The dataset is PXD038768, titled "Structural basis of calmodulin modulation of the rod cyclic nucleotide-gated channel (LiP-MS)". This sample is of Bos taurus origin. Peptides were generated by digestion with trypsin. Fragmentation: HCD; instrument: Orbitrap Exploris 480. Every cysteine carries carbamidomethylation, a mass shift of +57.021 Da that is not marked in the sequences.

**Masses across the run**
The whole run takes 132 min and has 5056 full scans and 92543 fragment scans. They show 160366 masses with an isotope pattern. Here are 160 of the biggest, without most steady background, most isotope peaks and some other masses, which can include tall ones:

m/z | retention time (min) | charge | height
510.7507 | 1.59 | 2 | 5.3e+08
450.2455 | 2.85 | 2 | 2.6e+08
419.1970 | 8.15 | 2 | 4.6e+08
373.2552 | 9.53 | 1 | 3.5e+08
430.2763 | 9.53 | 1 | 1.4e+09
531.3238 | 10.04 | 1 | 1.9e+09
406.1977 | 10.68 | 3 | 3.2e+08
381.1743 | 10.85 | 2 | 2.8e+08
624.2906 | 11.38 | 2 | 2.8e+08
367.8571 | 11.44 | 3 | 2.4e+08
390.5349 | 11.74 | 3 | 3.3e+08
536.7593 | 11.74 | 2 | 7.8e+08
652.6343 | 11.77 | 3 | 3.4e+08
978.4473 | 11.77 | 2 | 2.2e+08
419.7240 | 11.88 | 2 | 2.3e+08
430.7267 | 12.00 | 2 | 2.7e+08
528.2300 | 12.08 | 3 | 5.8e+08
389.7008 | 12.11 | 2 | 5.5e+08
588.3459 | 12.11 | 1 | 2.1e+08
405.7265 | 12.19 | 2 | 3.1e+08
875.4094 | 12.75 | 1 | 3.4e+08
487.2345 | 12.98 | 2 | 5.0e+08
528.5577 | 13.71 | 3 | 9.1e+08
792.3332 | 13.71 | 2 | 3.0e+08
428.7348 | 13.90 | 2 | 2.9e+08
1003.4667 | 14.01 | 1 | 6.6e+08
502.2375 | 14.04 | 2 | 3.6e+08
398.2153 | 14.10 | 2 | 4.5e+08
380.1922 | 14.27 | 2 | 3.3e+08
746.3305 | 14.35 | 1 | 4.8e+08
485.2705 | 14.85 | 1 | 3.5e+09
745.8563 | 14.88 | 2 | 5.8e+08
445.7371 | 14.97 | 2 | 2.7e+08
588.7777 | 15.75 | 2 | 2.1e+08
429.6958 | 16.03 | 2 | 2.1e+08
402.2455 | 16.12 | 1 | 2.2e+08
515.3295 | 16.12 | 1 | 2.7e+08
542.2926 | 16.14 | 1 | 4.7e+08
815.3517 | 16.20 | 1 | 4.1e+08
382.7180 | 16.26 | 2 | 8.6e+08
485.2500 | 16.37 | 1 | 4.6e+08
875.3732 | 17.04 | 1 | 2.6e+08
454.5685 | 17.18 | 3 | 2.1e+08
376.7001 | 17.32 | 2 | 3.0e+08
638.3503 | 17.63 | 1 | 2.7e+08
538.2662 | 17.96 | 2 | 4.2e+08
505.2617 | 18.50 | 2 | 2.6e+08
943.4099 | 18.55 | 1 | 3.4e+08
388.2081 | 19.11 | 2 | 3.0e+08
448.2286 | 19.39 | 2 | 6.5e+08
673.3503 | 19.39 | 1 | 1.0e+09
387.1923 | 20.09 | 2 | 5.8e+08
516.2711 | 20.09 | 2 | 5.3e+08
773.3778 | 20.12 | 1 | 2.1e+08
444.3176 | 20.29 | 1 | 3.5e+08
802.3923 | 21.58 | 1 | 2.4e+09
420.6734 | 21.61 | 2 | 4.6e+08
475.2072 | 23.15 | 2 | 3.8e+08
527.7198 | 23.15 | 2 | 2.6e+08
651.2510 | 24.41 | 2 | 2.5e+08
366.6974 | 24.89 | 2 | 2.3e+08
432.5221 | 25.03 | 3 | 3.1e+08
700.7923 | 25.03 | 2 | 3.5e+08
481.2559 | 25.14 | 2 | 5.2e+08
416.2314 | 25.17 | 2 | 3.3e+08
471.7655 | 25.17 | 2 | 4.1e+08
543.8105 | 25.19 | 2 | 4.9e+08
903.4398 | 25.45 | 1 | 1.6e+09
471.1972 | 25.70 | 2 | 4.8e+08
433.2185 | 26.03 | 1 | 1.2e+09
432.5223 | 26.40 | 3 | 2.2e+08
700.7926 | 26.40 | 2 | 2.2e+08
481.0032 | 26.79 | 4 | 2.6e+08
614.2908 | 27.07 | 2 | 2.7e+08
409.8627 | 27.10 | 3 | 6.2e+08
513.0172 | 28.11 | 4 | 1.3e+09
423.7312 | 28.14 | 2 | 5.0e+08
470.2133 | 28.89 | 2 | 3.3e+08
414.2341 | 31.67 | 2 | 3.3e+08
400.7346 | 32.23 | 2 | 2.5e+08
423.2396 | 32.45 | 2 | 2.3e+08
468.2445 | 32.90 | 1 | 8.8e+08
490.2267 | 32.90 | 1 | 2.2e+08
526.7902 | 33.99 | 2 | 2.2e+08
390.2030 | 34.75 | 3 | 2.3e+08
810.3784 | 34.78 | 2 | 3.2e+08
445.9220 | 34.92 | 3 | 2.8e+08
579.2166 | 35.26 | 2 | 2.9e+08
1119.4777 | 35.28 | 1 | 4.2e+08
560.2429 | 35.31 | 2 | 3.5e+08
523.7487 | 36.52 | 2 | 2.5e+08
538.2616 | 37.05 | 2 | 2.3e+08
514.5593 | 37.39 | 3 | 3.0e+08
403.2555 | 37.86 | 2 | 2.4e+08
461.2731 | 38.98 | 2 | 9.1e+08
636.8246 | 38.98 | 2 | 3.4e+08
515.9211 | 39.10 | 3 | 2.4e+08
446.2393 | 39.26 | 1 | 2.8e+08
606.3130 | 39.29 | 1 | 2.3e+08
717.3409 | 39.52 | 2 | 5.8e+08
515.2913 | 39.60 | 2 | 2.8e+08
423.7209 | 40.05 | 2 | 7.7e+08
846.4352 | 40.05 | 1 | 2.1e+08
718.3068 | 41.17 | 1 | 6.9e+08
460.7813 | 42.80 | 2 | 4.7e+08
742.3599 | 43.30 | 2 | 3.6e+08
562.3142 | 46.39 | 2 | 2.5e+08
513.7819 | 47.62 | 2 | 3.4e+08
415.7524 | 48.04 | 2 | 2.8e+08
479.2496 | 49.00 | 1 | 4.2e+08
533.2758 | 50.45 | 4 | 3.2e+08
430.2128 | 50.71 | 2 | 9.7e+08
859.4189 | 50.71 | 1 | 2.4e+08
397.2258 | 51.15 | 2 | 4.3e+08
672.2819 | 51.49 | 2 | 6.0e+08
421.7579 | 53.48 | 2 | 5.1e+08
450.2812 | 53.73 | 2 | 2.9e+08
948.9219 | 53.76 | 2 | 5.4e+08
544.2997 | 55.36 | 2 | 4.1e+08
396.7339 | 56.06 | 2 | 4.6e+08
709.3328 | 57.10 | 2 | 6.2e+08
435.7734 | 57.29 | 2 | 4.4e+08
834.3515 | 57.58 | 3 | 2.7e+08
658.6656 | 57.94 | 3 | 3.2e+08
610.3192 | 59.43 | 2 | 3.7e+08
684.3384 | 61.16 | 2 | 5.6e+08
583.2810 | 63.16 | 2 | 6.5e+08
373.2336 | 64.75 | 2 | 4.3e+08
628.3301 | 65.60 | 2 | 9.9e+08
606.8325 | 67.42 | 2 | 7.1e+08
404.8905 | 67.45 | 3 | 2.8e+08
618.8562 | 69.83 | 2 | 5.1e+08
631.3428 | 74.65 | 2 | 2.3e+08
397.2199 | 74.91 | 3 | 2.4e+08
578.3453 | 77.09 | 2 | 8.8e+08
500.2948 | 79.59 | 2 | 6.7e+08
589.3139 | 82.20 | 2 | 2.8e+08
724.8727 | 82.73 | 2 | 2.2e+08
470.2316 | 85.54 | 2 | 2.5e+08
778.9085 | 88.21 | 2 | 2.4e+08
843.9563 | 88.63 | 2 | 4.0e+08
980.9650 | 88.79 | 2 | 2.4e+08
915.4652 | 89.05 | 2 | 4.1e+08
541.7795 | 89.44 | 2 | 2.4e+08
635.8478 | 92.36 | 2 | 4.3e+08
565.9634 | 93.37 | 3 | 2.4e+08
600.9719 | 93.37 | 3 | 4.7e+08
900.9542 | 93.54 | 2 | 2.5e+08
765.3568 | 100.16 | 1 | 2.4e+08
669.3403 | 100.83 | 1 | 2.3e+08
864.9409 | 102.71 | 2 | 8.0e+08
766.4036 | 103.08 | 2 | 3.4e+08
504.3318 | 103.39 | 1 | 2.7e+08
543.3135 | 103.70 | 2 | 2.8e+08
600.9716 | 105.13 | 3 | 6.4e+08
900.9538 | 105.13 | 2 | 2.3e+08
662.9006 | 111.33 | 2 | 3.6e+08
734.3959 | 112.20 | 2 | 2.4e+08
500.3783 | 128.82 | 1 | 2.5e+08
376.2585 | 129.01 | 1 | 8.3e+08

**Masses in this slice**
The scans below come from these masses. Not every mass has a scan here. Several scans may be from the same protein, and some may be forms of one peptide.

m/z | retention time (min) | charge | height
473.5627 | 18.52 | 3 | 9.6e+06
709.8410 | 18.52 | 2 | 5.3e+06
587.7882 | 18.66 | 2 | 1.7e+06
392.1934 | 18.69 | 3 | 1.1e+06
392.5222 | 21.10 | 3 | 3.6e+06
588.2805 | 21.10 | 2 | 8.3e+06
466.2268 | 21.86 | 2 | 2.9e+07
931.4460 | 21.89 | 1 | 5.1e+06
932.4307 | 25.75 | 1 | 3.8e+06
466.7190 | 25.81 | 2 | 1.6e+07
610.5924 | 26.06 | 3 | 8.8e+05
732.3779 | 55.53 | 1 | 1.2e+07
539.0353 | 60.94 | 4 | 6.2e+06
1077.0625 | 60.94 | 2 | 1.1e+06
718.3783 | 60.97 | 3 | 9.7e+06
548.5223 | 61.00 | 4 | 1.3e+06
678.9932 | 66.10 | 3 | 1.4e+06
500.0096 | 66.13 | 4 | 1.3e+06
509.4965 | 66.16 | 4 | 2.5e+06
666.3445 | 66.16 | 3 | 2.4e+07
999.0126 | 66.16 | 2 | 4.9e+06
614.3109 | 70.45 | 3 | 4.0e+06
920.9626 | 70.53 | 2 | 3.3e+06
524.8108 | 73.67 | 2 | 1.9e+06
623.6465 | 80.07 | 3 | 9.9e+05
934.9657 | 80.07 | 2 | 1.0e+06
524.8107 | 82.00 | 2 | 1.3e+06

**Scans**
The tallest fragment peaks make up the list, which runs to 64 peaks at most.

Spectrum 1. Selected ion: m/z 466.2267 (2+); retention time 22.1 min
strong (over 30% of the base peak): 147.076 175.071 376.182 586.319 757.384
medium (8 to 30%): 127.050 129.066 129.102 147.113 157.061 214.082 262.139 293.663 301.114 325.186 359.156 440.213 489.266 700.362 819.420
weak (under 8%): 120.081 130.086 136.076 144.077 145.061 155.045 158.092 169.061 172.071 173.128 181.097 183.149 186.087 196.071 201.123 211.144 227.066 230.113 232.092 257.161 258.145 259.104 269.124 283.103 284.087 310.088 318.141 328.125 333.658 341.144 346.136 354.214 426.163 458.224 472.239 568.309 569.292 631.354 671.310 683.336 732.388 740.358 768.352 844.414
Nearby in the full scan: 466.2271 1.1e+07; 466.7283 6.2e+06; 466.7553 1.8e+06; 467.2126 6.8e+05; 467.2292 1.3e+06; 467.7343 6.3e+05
Candidates, best first: {"SSGNPLNDK": 0.99}
From: Basigin (BSG, F6RFP6)
Fragment matches:
- y5+, 586.319
- a2+, 147.076
- b2+, 175.071
- y3+, 376.182
- y7+, 757.384
- b3-H2O+, 214.082
- y1-H2O+, 129.102
- b2-H2O+, 157.061
- int. PLND, 440.213
- y5++, 293.663
- y4+, 489.266
- int. NPL, 325.186
- y1+, 147.113
- y6+, 700.362
- y2+, 262.139
- y3-NH3+, 359.156
- int. SG-H2O, 127.050
- int. GN, 172.071
- int. PL, 211.144
- y8+, 844.414
- int. PL-CO, 183.149
- int. SGN, 259.104
- y5-H2O+, 568.309
- b4+, 346.136
- y5-NH3+, 569.292
- int. SG, 145.061
- y1-NH3+, 130.086
- b3+, 232.092
- int. GN-CO, 144.077
- int. GNP, 269.124
- b4-H2O+, 328.125
- y7-NH3+, 740.358
- a4+, 318.141
- b5-NH3+, 426.163
- y6-NH3+, 683.336
- y4-NH3+, 472.239

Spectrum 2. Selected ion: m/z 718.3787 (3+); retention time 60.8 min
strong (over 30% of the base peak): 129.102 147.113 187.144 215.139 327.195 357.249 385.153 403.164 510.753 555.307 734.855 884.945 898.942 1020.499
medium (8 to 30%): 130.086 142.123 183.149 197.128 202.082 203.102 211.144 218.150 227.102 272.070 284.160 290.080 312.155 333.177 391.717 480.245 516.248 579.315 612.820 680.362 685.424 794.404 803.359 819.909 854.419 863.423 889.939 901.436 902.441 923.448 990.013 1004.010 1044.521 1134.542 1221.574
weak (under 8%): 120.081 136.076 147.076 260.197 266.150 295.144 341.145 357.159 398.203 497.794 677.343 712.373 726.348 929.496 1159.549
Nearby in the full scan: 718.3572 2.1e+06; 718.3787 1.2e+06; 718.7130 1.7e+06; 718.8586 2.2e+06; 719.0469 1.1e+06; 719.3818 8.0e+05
Candidates, best first: {"RRKPDEVLDDEDIGSAPLK": 0.99}
From: Basigin (BSG, F6RFP6)
Fragment matches:
- b12++, 734.855
- b16++, 898.942
- y3+, 357.249
- y1+, 147.113
- b5++, 327.195
- b9++, 555.307
- y1-H2O+, 129.102
- b10++, 612.820
- y1-NH3+, 130.086
- b15-H2O++, 854.419
- b18++, 1004.010
- y18-H2O++, 990.013
- b15++, 863.423
- b14++, 819.909
- b6++, 391.717
- y7+, 685.424
- y10+, 1044.521
- b16-H2O++, 889.939
- prec-H2O+++, 712.373
- y11+, 1159.549
- b8++, 497.794
- y9+, 929.496
- b12-NH3++, 726.348
- y2+, 260.197
- b11++, 677.343

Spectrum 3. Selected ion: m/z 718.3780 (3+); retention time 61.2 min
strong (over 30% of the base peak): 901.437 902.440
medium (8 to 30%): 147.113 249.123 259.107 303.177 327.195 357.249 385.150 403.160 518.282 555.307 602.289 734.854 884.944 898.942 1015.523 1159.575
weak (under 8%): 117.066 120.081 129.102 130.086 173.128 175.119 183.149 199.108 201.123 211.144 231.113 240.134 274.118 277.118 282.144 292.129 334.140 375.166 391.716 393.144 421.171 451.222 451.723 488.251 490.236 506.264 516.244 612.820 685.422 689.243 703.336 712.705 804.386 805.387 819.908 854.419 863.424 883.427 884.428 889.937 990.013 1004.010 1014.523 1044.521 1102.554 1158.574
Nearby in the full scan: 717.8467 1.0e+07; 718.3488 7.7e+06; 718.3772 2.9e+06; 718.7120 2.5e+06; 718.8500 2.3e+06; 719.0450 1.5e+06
Same precursor as scan 2 and at about the same time. The peaks in common include that scan's b14++, b15++, b16++, b18++, y1+, y3+, y7+ and y10+.
Candidates, best first: {"RRKPDEVLDDEDIGSAPLK": 0.99}
From: Basigin (BSG, F6RFP6)
Fragment matches:
- b12++, 734.854
- y3+, 357.249
- b16++, 898.942
- b5++, 327.195
- y1+, 147.113
- b9++, 555.307
- y1-H2O+, 129.102
- b10++, 612.820
- b15-H2O++, 854.419
- b15++, 863.424
- b18++, 1004.010
- y18-H2O++, 990.013
- y1-NH3+, 130.086
- b14++, 819.908
- prec-NH3+++, 712.705
- b16-H2O++, 889.937
- y7+, 685.422
- y10+, 1044.521
- b6++, 391.716
Looks chimeric with: EFGSLPTTPSDQR [z=2] - y1+ 175.119, b2+ 277.118, y2+ 303.177, b3+ 334.140, b4+ 421.171, y5+ 602.289, y6+ 703.336, y7+ 804.386, y8+ 901.437, y9+ 1014.523, y11+ 1158.574

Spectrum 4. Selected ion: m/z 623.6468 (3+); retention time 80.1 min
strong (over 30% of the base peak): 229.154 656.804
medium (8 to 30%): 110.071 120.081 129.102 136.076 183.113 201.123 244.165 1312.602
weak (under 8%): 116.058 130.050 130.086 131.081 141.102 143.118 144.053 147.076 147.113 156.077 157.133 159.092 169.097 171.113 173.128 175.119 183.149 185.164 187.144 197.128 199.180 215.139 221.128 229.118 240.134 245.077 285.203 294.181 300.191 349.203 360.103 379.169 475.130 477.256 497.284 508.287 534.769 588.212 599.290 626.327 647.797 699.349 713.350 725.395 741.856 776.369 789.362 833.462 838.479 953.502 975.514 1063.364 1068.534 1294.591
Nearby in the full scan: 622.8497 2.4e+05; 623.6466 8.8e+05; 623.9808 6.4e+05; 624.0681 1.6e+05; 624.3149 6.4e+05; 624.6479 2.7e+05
Candidates, best first: {"RKPDEVLDDEDIGSAPL": 0.99}
From: Basigin (BSG, F6RFP6)
Fragment matches:
- y2+, 229.154
- b11++, 656.804
- b11+, 1312.602
- int. EV-CO, 201.123
- int. EV, 229.118
- b8+, 953.502
- int. DDE, 360.103
- b14-H2O++, 776.369
- b9++, 534.769
- b6+, 725.395
- int. IG-CO, 143.118
- int. DDED, 475.130
- int. DE, 245.077
- int. IG, 171.113
- b11-H2O++, 647.797
- b7+, 838.479
- b5+, 626.327
- b4+, 497.284
- b13++, 741.856
- int. AP, 169.097
- int. AP-CO, 141.102
- b9+, 1068.534
- b10++, 599.290
- b12++, 713.350
- y3+, 300.191
- b2+, 285.203
- b11-H2O+, 1294.591
- b8++, 477.256

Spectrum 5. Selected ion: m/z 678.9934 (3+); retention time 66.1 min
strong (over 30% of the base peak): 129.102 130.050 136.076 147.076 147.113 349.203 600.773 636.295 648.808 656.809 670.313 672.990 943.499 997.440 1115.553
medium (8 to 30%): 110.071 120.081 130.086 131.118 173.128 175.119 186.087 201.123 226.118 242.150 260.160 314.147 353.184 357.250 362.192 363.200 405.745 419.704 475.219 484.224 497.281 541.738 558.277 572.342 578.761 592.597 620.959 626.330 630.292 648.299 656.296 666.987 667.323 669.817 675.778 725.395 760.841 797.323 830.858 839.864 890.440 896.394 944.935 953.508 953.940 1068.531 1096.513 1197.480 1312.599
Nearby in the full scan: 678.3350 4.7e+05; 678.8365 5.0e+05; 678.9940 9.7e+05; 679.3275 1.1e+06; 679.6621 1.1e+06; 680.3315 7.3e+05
Candidates, best first: no confident match

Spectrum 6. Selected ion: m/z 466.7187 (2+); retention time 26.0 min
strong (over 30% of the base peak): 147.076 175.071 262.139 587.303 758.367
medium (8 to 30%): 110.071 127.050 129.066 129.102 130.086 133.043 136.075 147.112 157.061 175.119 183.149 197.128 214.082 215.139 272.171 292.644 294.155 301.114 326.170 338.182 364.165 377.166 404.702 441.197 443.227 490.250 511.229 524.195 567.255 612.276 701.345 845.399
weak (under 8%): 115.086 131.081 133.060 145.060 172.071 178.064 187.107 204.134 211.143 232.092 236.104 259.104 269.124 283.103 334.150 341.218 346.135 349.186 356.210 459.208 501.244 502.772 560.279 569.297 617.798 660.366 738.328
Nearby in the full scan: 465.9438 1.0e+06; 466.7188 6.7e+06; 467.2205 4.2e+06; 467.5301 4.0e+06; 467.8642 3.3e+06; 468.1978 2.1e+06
Against scan 1, the neutral mass is about 0.98 Da heavier. Shared peaks include scan 1's b2+, b3+, b4+, y1+ and y2+. Shifted by that mass, divided by the ion's charge: scan 1's y3+ to 377.166, y4+ to 490.250, y5+ to 587.303, y5++ to 294.155, y6+ to 701.345.
Candidates, best first: {"SSGNPLN(deam)DK": 0.99}
From: Basigin (BSG, F6RFP6)
Fragment matches:
- y5+, 587.303
- a2+, 147.076
- y7+, 758.367
- b2+, 175.071
- y2+, 262.139
- y3+, 377.166
- y1-H2O+, 129.102
- b3-H2O+, 214.082
- int. PLN(deam), 326.170
- int. PLN(deam)D, 441.197
- b2-H2O+, 157.061
- y1+, 147.112
- y5++, 294.155
- y4+, 490.250
- y8+, 845.399
- y6+, 701.345
- int. SG-H2O, 127.050
- y1-NH3+, 130.086
- int. PL-CO, 183.149
- y5-H2O+, 569.297
- int. PL, 211.143
- int. GN, 172.071
- int. SGN, 259.104
- int. GNP, 269.124
- int. SG, 145.060
- b4+, 346.135
- b3+, 232.092

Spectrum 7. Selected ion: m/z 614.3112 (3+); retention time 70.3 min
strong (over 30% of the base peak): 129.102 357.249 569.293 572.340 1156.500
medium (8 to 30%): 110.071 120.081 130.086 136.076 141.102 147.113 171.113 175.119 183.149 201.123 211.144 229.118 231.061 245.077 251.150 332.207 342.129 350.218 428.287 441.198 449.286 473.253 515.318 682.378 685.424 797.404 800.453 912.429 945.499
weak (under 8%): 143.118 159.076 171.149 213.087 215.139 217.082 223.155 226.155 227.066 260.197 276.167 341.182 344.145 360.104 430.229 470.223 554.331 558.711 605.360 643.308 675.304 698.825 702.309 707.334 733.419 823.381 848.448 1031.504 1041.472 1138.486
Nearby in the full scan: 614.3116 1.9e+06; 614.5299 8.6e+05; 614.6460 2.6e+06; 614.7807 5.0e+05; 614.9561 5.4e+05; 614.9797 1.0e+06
Relative to scan 3, this peptide measures about 312.20 Da lighter. Shared peaks include that scan's y1+, y3+ and y7+.
Candidates, best first: {"KPDEVLDDEDIGSAPLK": 0.99}
From: Basigin (BSG, F6RFP6)
Fragment matches:
- y6+, 572.340
- y3+, 357.249
- b10+, 1156.500
- b5+, 569.293
- y1-H2O+, 129.102
- b8+, 912.429
- b6+, 682.378
- y1+, 147.113
- b7+, 797.404
- y7+, 685.424
- int. DE, 245.077
- y8+, 800.453
- int. EV-CO, 201.123
- int. IG, 171.113
- y1-NH3+, 130.086
- int. PL-CO, 183.149
- y4+, 428.287
- y5+, 515.318
- int. PL, 211.144
- int. PDEV, 441.198
- int. EV, 229.118
- int. DD, 231.061
- int. PDE, 342.129
- int. DDE, 360.104
- int. IG-CO, 143.118
- b4+, 470.223
- int. DEV, 344.145
- b9+, 1041.472
- int. PD, 213.087
- y2+, 260.197
- y6-H2O+, 554.331
- b10-H2O+, 1138.486
- b2+, 226.155
- int. SA, 159.076
- int. DE-H2O, 227.066
- int. DE-CO, 217.082
- b3+, 341.182

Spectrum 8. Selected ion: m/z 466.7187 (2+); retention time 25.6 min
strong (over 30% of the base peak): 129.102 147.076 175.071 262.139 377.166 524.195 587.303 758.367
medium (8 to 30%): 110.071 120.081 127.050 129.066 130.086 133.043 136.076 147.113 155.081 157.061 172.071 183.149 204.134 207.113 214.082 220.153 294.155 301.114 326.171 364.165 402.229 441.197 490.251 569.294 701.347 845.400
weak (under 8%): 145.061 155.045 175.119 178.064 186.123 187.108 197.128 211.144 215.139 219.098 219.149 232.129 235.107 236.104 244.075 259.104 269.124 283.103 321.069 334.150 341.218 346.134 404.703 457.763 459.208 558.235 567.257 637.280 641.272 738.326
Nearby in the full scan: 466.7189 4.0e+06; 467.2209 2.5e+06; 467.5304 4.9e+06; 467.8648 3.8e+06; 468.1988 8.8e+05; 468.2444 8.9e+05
Same precursor as scan 6 and at about the same time. The peaks in common include scan 6's y2+, y3+, y4+, y5+, y5++, y6+, y7+ and y8+.
Candidates, best first: {"SSGNPLN(deam)DK": 0.99}
From: Basigin (BSG, F6RFP6)
Fragment matches:
- y5+, 587.303
- a2+, 147.076
- y7+, 758.367
- b2+, 175.071
- y1-H2O+, 129.102
- y2+, 262.139
- y3+, 377.166
- y1+, 147.113
- int. PLN(deam)D, 441.197
- int. PLN(deam), 326.171
- b3-H2O+, 214.082
- b2-H2O+, 157.061
- y1-NH3+, 130.086
- y4+, 490.251
- y5++, 294.155
- y6+, 701.347
- y5-H2O+, 569.294
- int. PL-CO, 183.149
- y8+, 845.400
- int. GN, 172.071
- int. SG-H2O, 127.050
- int. PL, 211.144
- int. SGN, 259.104
- int. SG, 145.061
- b4+, 346.134
- int. GNP, 269.124

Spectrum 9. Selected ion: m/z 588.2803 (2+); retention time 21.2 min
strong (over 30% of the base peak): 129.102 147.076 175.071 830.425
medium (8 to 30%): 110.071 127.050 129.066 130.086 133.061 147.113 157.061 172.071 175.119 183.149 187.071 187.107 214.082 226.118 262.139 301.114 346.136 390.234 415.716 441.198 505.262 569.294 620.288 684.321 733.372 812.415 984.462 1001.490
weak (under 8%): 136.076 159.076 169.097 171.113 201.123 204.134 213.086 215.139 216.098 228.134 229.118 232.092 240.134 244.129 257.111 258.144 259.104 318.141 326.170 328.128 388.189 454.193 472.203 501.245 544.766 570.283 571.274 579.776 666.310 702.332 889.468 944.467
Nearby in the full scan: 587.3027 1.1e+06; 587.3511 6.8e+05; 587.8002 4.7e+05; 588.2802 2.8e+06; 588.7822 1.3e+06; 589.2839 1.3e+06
Against scan 6, this peptide measures about 243.12 Da heavier. The peaks in common include scan 6's b2+, b3+, b4+, y1+ and y2+. Moved by the same mass, divided by the ion's charge: scan 6's y3+ to 620.288 (y5+ here), y4+ to 733.372 (y6+ here), y5+ to 830.425 (y7+ here), y5++ to 415.716 (y7++ here), y6+ to 944.467 (y8+ here).
Candidates, best first: {"SSGNPLN(deam)DKDK": 0.99}
From: Basigin (BSG, F6RFP6)
Fragment matches:
- y7+, 830.425
- y1-H2O+, 129.102
- a2+, 147.076
- b2+, 175.071
- y7++, 415.716
- b3-H2O+, 214.082
- y5+, 620.288
- y1+, 147.113
- y9+, 1001.490
- y6+, 733.372
- b4+, 346.136
- y4+, 505.262
- b2-H2O+, 157.061
- y3+, 390.234
- y1-NH3+, 130.086
- int. PLN(deam)D, 441.198
- int. PLN(deam)DKD, 684.321
- int. PLN(deam)DK, 569.294
- int. GN, 172.071
- y7-H2O+, 812.415
- y2+, 262.139
- y9-NH3+, 984.462
- int. LN(deam)-CO, 201.123
- b3+, 232.092
- int. LN(deam), 229.118
- int. PLN(deam), 326.170
- int. SGN, 259.104
- a4+, 318.141
- y2-H2O+, 244.129
- y10++, 544.766
- y8+, 944.467
- b4-H2O+, 328.128
- y9++, 501.245

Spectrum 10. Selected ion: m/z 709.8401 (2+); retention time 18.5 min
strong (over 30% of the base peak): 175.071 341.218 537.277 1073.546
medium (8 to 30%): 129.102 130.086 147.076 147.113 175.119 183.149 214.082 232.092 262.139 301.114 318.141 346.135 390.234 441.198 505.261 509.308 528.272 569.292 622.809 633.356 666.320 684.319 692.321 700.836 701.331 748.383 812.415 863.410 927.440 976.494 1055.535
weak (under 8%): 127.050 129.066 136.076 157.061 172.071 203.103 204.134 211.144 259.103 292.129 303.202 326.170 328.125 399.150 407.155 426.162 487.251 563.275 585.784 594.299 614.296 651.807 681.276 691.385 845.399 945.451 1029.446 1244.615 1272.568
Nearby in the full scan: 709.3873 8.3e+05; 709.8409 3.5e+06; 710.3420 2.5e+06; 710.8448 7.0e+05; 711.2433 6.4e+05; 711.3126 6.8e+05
Against scan 9, this peptide measures about 243.12 Da heavier. Recurring here: that scan's b2+, b3+, b4+, y1+, y2+, y3+ and y4+. Shifted by that mass, divided by the ion's charge: that scan's y5+ to 863.410 (y7+ here), y6+ to 976.494 (y8+ here), y7+ to 1073.546 (y9+ here), y7++ to 537.277 (y9++ here), y9+ to 1244.615 (y11+ here).
Candidates, best first: {"SSGNPLN(deam)DKDKDK": 0.99}
From: Basigin (BSG, F6RFP6)
Fragment matches:
- y9+, 1073.546
- y9++, 537.277
- b2+, 175.071
- y7+, 863.410
- b4+, 346.135
- prec-NH3++, 701.331
- y1-H2O+, 129.102
- b3-H2O+, 214.082
- y2+, 262.139
- a2+, 147.076
- y1+, 147.113
- y8+, 976.494
- y6+, 748.383
- y5+, 633.356
- prec-H2O++, 700.836
- y9-H2O+, 1055.535
- int. PL-CO, 183.149
- y9-H2O++, 528.272
- y11++, 622.809
- y3+, 390.234
- int. PLN(deam)DKD, 684.319
- a4+, 318.141
- y12++, 666.320
- y4+, 505.261
- int. PLN(deam)D, 441.198
- b3+, 232.092
- y1-NH3+, 130.086
- int. PLN(deam)DK, 569.292
- y10++, 594.299
- b2-H2O+, 157.061
- int. SGN, 259.103
- b5-NH3+, 426.162
- y10-NH3++, 585.784
- y11+, 1244.615
- int. PLN(deam), 326.170
- b10+, 1029.446
- int. GN, 172.071
- b4-H2O+, 328.125
- y11-NH3++, 614.296
- b12+, 1272.568
- y7-H2O+, 845.399
- y4-H2O+, 487.251
- int. PL, 211.144

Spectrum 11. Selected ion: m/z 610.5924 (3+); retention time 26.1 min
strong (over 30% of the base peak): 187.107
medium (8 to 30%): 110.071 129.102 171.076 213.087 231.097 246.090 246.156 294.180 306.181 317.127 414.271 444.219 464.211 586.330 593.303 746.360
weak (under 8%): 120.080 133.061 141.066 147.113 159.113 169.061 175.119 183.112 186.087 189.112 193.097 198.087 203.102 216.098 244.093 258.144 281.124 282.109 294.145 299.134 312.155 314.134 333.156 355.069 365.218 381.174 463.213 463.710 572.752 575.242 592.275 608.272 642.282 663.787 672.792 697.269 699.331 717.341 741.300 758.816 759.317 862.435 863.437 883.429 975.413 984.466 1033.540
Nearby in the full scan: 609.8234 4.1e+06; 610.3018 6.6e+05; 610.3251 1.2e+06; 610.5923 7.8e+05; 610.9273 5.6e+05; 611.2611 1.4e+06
Candidates, best first: {"ANQGDEACTHCPINSR": 0.99}
From: Ephrin type-B receptor 2 (EPHB2, F1N3R6)
Fragment matches:
- y5+, 586.330
- y6+, 746.360
- Imm-H, 110.071
- y13++ 13C, 759.317
- y13++, 758.816
- b2-NH3+, 169.061
- b2+, 186.087
- y10++, 608.272
- y1+, 175.119
- y11++, 672.792
- y9++, 572.752
- y11-H2O++, 663.787
- y8+, 984.466

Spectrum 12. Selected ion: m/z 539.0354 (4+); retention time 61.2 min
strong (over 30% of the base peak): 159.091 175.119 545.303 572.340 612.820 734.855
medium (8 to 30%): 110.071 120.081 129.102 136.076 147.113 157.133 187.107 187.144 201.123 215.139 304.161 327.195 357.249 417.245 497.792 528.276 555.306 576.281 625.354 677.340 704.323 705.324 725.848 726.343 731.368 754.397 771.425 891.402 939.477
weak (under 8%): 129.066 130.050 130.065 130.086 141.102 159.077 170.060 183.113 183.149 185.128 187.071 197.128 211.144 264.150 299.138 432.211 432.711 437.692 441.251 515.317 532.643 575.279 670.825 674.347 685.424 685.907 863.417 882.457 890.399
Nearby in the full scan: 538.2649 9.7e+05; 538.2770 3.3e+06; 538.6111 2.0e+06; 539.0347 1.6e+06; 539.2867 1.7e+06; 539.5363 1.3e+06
Same neutral mass as scan 3, in a different charge state and at about the same time. The peaks in common include that scan's b5++, b9++, b10++, b12++, b15++, y1+, y3+ and y7+.
Candidates, best first: {"RRKPDEVLDDEDIGSAPLK": 0.99}
From: Basigin (BSG, F6RFP6)
Fragment matches:
- b12++, 734.855
- b10++, 612.820
- y6+, 572.340
- y3+, 357.249
- y1-H2O+, 129.102
- b9++, 555.306
- b11++, 677.340
- y1+, 147.113
- b12-NH3++, 726.343
- b8++, 497.792
- b12-H2O++, 725.848
- b5++, 327.195
- y1-NH3+, 130.086
- b7++, 441.251
- y7+, 685.424
- y5+, 515.317
- b15++, 863.417

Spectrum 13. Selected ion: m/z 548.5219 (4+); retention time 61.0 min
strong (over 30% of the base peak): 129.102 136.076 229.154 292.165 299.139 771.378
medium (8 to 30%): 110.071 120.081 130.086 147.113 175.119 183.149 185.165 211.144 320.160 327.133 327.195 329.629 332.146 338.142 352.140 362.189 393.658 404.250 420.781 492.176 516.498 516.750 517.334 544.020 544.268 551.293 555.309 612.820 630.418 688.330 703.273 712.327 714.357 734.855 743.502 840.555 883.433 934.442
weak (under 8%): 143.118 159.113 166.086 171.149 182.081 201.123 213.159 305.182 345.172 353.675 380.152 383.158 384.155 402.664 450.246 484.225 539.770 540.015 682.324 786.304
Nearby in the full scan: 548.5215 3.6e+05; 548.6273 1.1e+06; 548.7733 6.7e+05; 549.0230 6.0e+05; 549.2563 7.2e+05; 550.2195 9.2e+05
Candidates, best first: not identified

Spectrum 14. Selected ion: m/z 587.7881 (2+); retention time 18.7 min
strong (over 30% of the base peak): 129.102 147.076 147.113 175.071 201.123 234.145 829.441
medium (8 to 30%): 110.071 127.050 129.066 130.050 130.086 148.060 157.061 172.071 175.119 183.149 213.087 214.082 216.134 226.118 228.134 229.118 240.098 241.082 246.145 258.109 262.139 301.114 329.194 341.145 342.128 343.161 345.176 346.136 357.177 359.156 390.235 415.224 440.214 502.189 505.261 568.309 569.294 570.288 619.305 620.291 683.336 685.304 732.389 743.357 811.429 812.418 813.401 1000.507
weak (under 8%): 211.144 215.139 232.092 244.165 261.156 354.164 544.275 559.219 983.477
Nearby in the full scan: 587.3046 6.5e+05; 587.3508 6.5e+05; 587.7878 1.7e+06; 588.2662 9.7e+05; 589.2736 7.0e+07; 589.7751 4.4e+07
Compared with scan 9, this peptide measures about 0.98 Da lighter. Shared peaks include scan 9's b2+, b3+, b4+, y1+, y2+, y3+ and y4+. Moved by the same mass, divided by the ion's charge: scan 9's y5+ to 619.305, y6+ to 732.389, y7+ to 829.441, y7++ to 415.224, y9+ to 1000.507.
Candidates, best first: {"SSGNPLNDKDK": 0.99}
From: Basigin (BSG, F6RFP6)
Fragment matches:
- y7+, 829.441
- y1-H2O+, 129.102
- a2+, 147.076
- y1+, 147.113
- b2+, 175.071
- y7++, 415.224
- b3-H2O+, 214.082
- y5+, 619.305
- y6+, 732.389
- b4+, 346.136
- y9+, 1000.507
- b2-H2O+, 157.061
- y1-NH3+, 130.086
- y2+, 262.139
- int. DKD, 359.156
- y3+, 390.235
- y4+, 505.261
- int. PLND, 440.214
- int. LND, 343.161
- y7-NH3+, 812.418
- int. PLNDKD, 683.336
- int. PLNDK, 568.309
- y7-H2O+, 811.429
- y10++, 544.275
- y9-NH3+, 983.477
- b3+, 232.092

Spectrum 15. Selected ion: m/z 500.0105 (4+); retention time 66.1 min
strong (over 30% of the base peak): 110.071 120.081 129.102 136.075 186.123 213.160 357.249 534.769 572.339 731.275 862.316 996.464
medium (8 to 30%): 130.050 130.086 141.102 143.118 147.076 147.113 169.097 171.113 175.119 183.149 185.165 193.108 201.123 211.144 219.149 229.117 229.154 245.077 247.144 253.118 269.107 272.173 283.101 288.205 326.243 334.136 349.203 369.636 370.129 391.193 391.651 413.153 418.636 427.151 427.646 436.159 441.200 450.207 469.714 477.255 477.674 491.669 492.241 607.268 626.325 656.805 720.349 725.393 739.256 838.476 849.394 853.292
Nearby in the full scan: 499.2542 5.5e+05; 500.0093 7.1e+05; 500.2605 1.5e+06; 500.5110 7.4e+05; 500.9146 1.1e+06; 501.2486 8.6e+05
Relative to scan 4, the neutral mass is about 128.09 Da heavier. The peaks in common include scan 4's b5+, b6+, b7+, b8++, b9++ and b11++. Shifted by that mass: that scan's y2+ to 357.249 (y3+ here).
Candidates, best first: {"RKPDEVLDDEDIGSAPLK": 0.99}
From: Basigin (BSG, F6RFP6)
Fragment matches:
- y1-H2O+, 129.102
- y6+, 572.339
- y3+, 357.249
- b9++, 534.769
- y1+, 147.113
- b11++, 656.805
- b6+, 725.393
- b8++, 477.255
- b5+, 626.325
- y1-NH3+, 130.086
- b7+, 838.476

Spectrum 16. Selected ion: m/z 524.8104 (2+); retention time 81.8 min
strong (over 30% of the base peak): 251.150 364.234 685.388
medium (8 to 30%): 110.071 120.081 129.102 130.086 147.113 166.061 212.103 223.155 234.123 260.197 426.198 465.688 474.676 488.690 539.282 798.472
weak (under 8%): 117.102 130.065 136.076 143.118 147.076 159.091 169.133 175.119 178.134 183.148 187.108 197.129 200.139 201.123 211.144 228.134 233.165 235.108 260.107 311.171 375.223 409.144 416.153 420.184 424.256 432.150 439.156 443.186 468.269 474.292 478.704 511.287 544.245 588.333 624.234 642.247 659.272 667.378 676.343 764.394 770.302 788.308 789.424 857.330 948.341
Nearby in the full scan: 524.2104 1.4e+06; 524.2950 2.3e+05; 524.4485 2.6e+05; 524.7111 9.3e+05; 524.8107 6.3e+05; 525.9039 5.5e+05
Candidates, best first: {"LHIPNVDLK": 0.99}
From: Basigin (BSG, F6RFP6)
Fragment matches:
- b2+, 251.150
- y6+, 685.388
- b3+, 364.234
- a2+, 223.155
- y7+, 798.472
- Imm-H, 110.071
- int. PNVD, 426.198
- y1-H2O+, 129.102
- y1+, 147.113
- y2+, 260.197
- int. PNVDL, 539.282
- y1-NH3+, 130.086
- int. PN, 212.103
- int. PNV, 311.171
- y3+, 375.223
- y4+, 474.292
- y8++, 468.269
- b7+, 789.424
- int. IPNV, 424.256
- y6-H2O+, 667.378
- y5+, 588.333
- int. IP, 211.144
- int. IP-CO, 183.148

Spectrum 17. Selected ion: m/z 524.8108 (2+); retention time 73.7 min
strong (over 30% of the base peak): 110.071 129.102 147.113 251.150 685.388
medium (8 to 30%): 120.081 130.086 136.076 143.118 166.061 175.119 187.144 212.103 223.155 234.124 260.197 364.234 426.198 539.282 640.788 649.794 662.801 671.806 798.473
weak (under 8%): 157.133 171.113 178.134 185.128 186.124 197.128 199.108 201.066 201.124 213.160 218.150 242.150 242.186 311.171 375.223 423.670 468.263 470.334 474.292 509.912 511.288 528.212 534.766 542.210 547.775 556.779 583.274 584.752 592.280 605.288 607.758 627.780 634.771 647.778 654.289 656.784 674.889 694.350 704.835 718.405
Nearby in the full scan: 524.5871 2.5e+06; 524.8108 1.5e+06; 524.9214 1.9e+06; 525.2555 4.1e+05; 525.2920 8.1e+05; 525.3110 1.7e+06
The same precursor as scan 16, but 8 min earlier. Shared peaks include scan 16's b2+, b3+, y1+, y2+, y3+, y4+, y6+ and y7+.
Candidates, best first: {"LHIPNVDLK": 0.99}
From: Basigin (BSG, F6RFP6)
Fragment matches:
- y1-H2O+, 129.102
- b2+, 251.150
- y6+, 685.388
- Imm-H, 110.071
- y1+, 147.113
- y1-NH3+, 130.086
- y2+, 260.197
- b3+, 364.234
- a2+, 223.155
- int. PNVD, 426.198
- y7+, 798.473
- int. PNVDL, 539.282
- int. PN, 212.103
- y3+, 375.223
- int. PNV, 311.171
- y4+, 474.292
- y2-H2O+, 242.186

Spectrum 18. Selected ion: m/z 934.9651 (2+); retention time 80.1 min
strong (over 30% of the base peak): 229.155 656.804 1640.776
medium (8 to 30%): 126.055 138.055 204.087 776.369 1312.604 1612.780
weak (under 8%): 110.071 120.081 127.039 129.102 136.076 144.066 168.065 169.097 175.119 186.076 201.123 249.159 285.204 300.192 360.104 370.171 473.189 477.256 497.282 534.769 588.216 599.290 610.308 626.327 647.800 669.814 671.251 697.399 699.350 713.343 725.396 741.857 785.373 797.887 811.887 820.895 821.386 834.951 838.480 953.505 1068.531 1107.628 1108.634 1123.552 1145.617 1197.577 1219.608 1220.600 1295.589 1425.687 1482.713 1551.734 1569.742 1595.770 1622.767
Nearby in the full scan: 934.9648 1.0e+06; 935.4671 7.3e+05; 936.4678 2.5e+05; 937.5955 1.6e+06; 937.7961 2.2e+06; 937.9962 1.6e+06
The same neutral mass as scan 4, at another charge and at about the same time. Recurring here: that scan's b9++, b10++, b11+, b11++, b12++, b13++, y2+ and y3+.
Candidates, best first: {"RKPDEVLDDEDIGSAPL": 0.99}
From: Basigin (BSG, F6RFP6)
Fragment matches:
- y2+, 229.155
- b11++, 656.804
- b15+, 1640.776
- b11+, 1312.604
- a15+, 1612.780
- b14-H2O++, 776.369
- y3+, 300.192
- b9+, 1068.531
- b14+, 1569.742
- b12+, 1425.687
- b4+, 497.282
- b12++, 713.343
- b8+, 953.505
- int. AP, 169.097
- b13++, 741.857
- b15-H2O++, 811.887
- b14++, 785.373
- b14-H2O+, 1551.734
- b15-H2O+, 1622.767
- b6+, 725.396
- b7+, 838.480
- b13+, 1482.713
- b15++, 820.895
- b5+, 626.327
- b9++, 534.769
- b10+, 1197.577
- int. DDE, 360.104
- b11-H2O++, 647.800
- b10++, 599.290
- b2+, 285.204
- int. LDDE, 473.189
- b8++, 477.256
- a6+, 697.399

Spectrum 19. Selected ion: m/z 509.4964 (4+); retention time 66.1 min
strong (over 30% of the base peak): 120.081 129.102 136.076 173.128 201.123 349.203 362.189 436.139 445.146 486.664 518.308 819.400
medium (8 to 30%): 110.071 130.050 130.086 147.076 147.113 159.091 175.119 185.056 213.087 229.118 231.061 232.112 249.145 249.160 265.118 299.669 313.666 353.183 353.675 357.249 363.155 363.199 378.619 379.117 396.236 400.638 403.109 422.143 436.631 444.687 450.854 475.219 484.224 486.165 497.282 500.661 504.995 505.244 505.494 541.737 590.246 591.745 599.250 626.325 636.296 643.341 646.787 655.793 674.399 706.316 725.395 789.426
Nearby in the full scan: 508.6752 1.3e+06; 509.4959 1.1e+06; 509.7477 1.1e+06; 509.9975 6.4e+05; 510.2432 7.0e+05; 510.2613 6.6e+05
Against scan 15, this peptide measures about 37.94 Da heavier. Shared peaks include scan 15's b5+, b6+, y1+ and y3+.
Candidates, best first: {"RKPDEVLDDEDIGSAPLK plus a calcium ion in place of two protons (+37.947 Da), site not determined": 0.90}
From: Basigin (BSG, F6RFP6)
Fragment matches:
- y1-H2O+, 129.102
- y12++, 655.793
- b5+, 626.325
- prec-NH3++++, 505.244
- y12-H2O++, 646.787
- y1+, 147.113
- b4++, 249.145
- y10++, 541.737
- y11++, 599.250
- b4+, 497.282
- y9-H2O++, 475.219
- y1-NH3+, 130.086
- prec-NH3++++ 13C, 505.494
- y9++, 484.224
- b6++, 363.199
- b6+, 725.395
- prec-H2O++++, 504.995
- b11+++, 450.854
- b5++, 313.666
- y5-H2O++, 249.160
- y3+, 357.249
- y11-H2O++, 590.246

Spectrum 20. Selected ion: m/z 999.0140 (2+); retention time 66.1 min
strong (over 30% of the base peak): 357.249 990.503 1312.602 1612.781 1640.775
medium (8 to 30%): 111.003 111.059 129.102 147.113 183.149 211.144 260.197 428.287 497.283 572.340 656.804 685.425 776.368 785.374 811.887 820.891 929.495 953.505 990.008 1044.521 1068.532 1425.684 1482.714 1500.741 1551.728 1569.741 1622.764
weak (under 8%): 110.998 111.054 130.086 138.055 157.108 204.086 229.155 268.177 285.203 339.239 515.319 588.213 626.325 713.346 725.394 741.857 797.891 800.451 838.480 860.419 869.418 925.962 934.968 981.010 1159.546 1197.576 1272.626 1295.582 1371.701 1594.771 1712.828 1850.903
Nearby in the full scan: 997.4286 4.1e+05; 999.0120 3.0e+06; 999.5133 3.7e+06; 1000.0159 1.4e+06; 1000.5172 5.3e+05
Same neutral mass as scan 15, at another charge and at about the same time. Shared peaks include that scan's b5+, b6+, b7+, b11++, y1+, y3+ and y6+.
Candidates, best first: {"RKPDEVLDDEDIGSAPLK": 0.99}
From: Basigin (BSG, F6RFP6)
Fragment matches:
- y3+, 357.249
- b15+, 1640.775
- b11+, 1312.602
- a15+, 1612.781
- prec-NH3++, 990.503
- b4+, 497.283
- y7+, 685.425
- b8+, 953.505
- b11++, 656.804
- prec-H2O++, 990.008
- y1+, 147.113
- b9+, 1068.532
- y4+, 428.287
- y6+, 572.340
- y10+, 1044.521
- int. PL-CO, 183.149
- y14+, 1500.741
- b15-H2O++, 811.887
- y1-H2O+, 129.102
- int. PL, 211.144
- b12+, 1425.684
- b14-H2O++, 776.368
- b14+, 1569.741
- b15++, 820.891
- y9+, 929.495
- b13+, 1482.714
- b14++, 785.374
- y2+, 260.197
- b15-H2O+, 1622.764
- b14-H2O+, 1551.728
- b12++, 713.346
- b2+, 285.203
- b5+, 626.325
- y5+, 515.319
- b13++, 741.857
- y3-H2O+, 339.239
- y1-NH3+, 130.086
- b16++, 869.418
- b7+, 838.480
- b10+, 1197.576
- b17++, 925.962
- y16+, 1712.828
- b6+, 725.394
- y8+, 800.451
- y11+, 1159.546
- y12+, 1272.626
- b11-NH3+, 1295.582
- y13+, 1371.701
- b2-NH3+, 268.177
- b16-H2O++, 860.419
- b17+, 1850.903

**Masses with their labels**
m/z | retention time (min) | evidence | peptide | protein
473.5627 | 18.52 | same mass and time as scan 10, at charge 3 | SSGNPLN(deam)DKDKDK | BSG
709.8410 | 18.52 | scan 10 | SSGNPLN(deam)DKDKDK | BSG
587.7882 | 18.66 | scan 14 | SSGNPLNDKDK | BSG
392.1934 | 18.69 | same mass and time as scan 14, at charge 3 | SSGNPLNDKDK | BSG
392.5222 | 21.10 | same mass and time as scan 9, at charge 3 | SSGNPLN(deam)DKDK | BSG
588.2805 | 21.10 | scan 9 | SSGNPLN(deam)DKDK | BSG
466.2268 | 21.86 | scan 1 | SSGNPLNDK | BSG
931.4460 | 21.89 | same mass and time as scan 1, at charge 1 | SSGNPLNDK | BSG
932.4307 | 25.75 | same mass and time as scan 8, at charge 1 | SSGNPLN(deam)DK | BSG
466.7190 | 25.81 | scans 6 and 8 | SSGNPLN(deam)DK | BSG
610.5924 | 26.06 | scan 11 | ANQGDEACTHCPINSR | EPHB2
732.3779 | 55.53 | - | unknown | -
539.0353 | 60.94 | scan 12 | RRKPDEVLDDEDIGSAPLK | BSG
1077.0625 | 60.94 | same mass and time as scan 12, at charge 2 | RRKPDEVLDDEDIGSAPLK | BSG
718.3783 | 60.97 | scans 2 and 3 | RRKPDEVLDDEDIGSAPLK | BSG
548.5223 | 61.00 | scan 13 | unknown | -
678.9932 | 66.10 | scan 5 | unknown | -
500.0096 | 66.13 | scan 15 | RKPDEVLDDEDIGSAPLK | BSG
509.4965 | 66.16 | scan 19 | RKPDEVLDDEDIGSAPLK, carrying a calcium ion in place of two protons (+37.947 Da) at an undetermined site | BSG
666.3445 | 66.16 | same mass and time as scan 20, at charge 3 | RKPDEVLDDEDIGSAPLK | BSG
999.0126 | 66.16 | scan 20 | RKPDEVLDDEDIGSAPLK | BSG
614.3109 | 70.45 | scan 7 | KPDEVLDDEDIGSAPLK | BSG
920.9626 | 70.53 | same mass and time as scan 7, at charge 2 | KPDEVLDDEDIGSAPLK | BSG
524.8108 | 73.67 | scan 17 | LHIPNVDLK | BSG
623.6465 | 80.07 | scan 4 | RKPDEVLDDEDIGSAPL | BSG
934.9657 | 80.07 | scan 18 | RKPDEVLDDEDIGSAPL | BSG
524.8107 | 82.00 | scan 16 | LHIPNVDLK | BSG

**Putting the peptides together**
- Scans 1, 2, 3, 4, 6, 7, 8, 9, 10, 12, 14, 15, 16, 17, 18, 19 and 20: 8 peptides of Basigin (BSG, F6RFP6). These scans cover residues 218-226 and 281-312 of its 320 residues.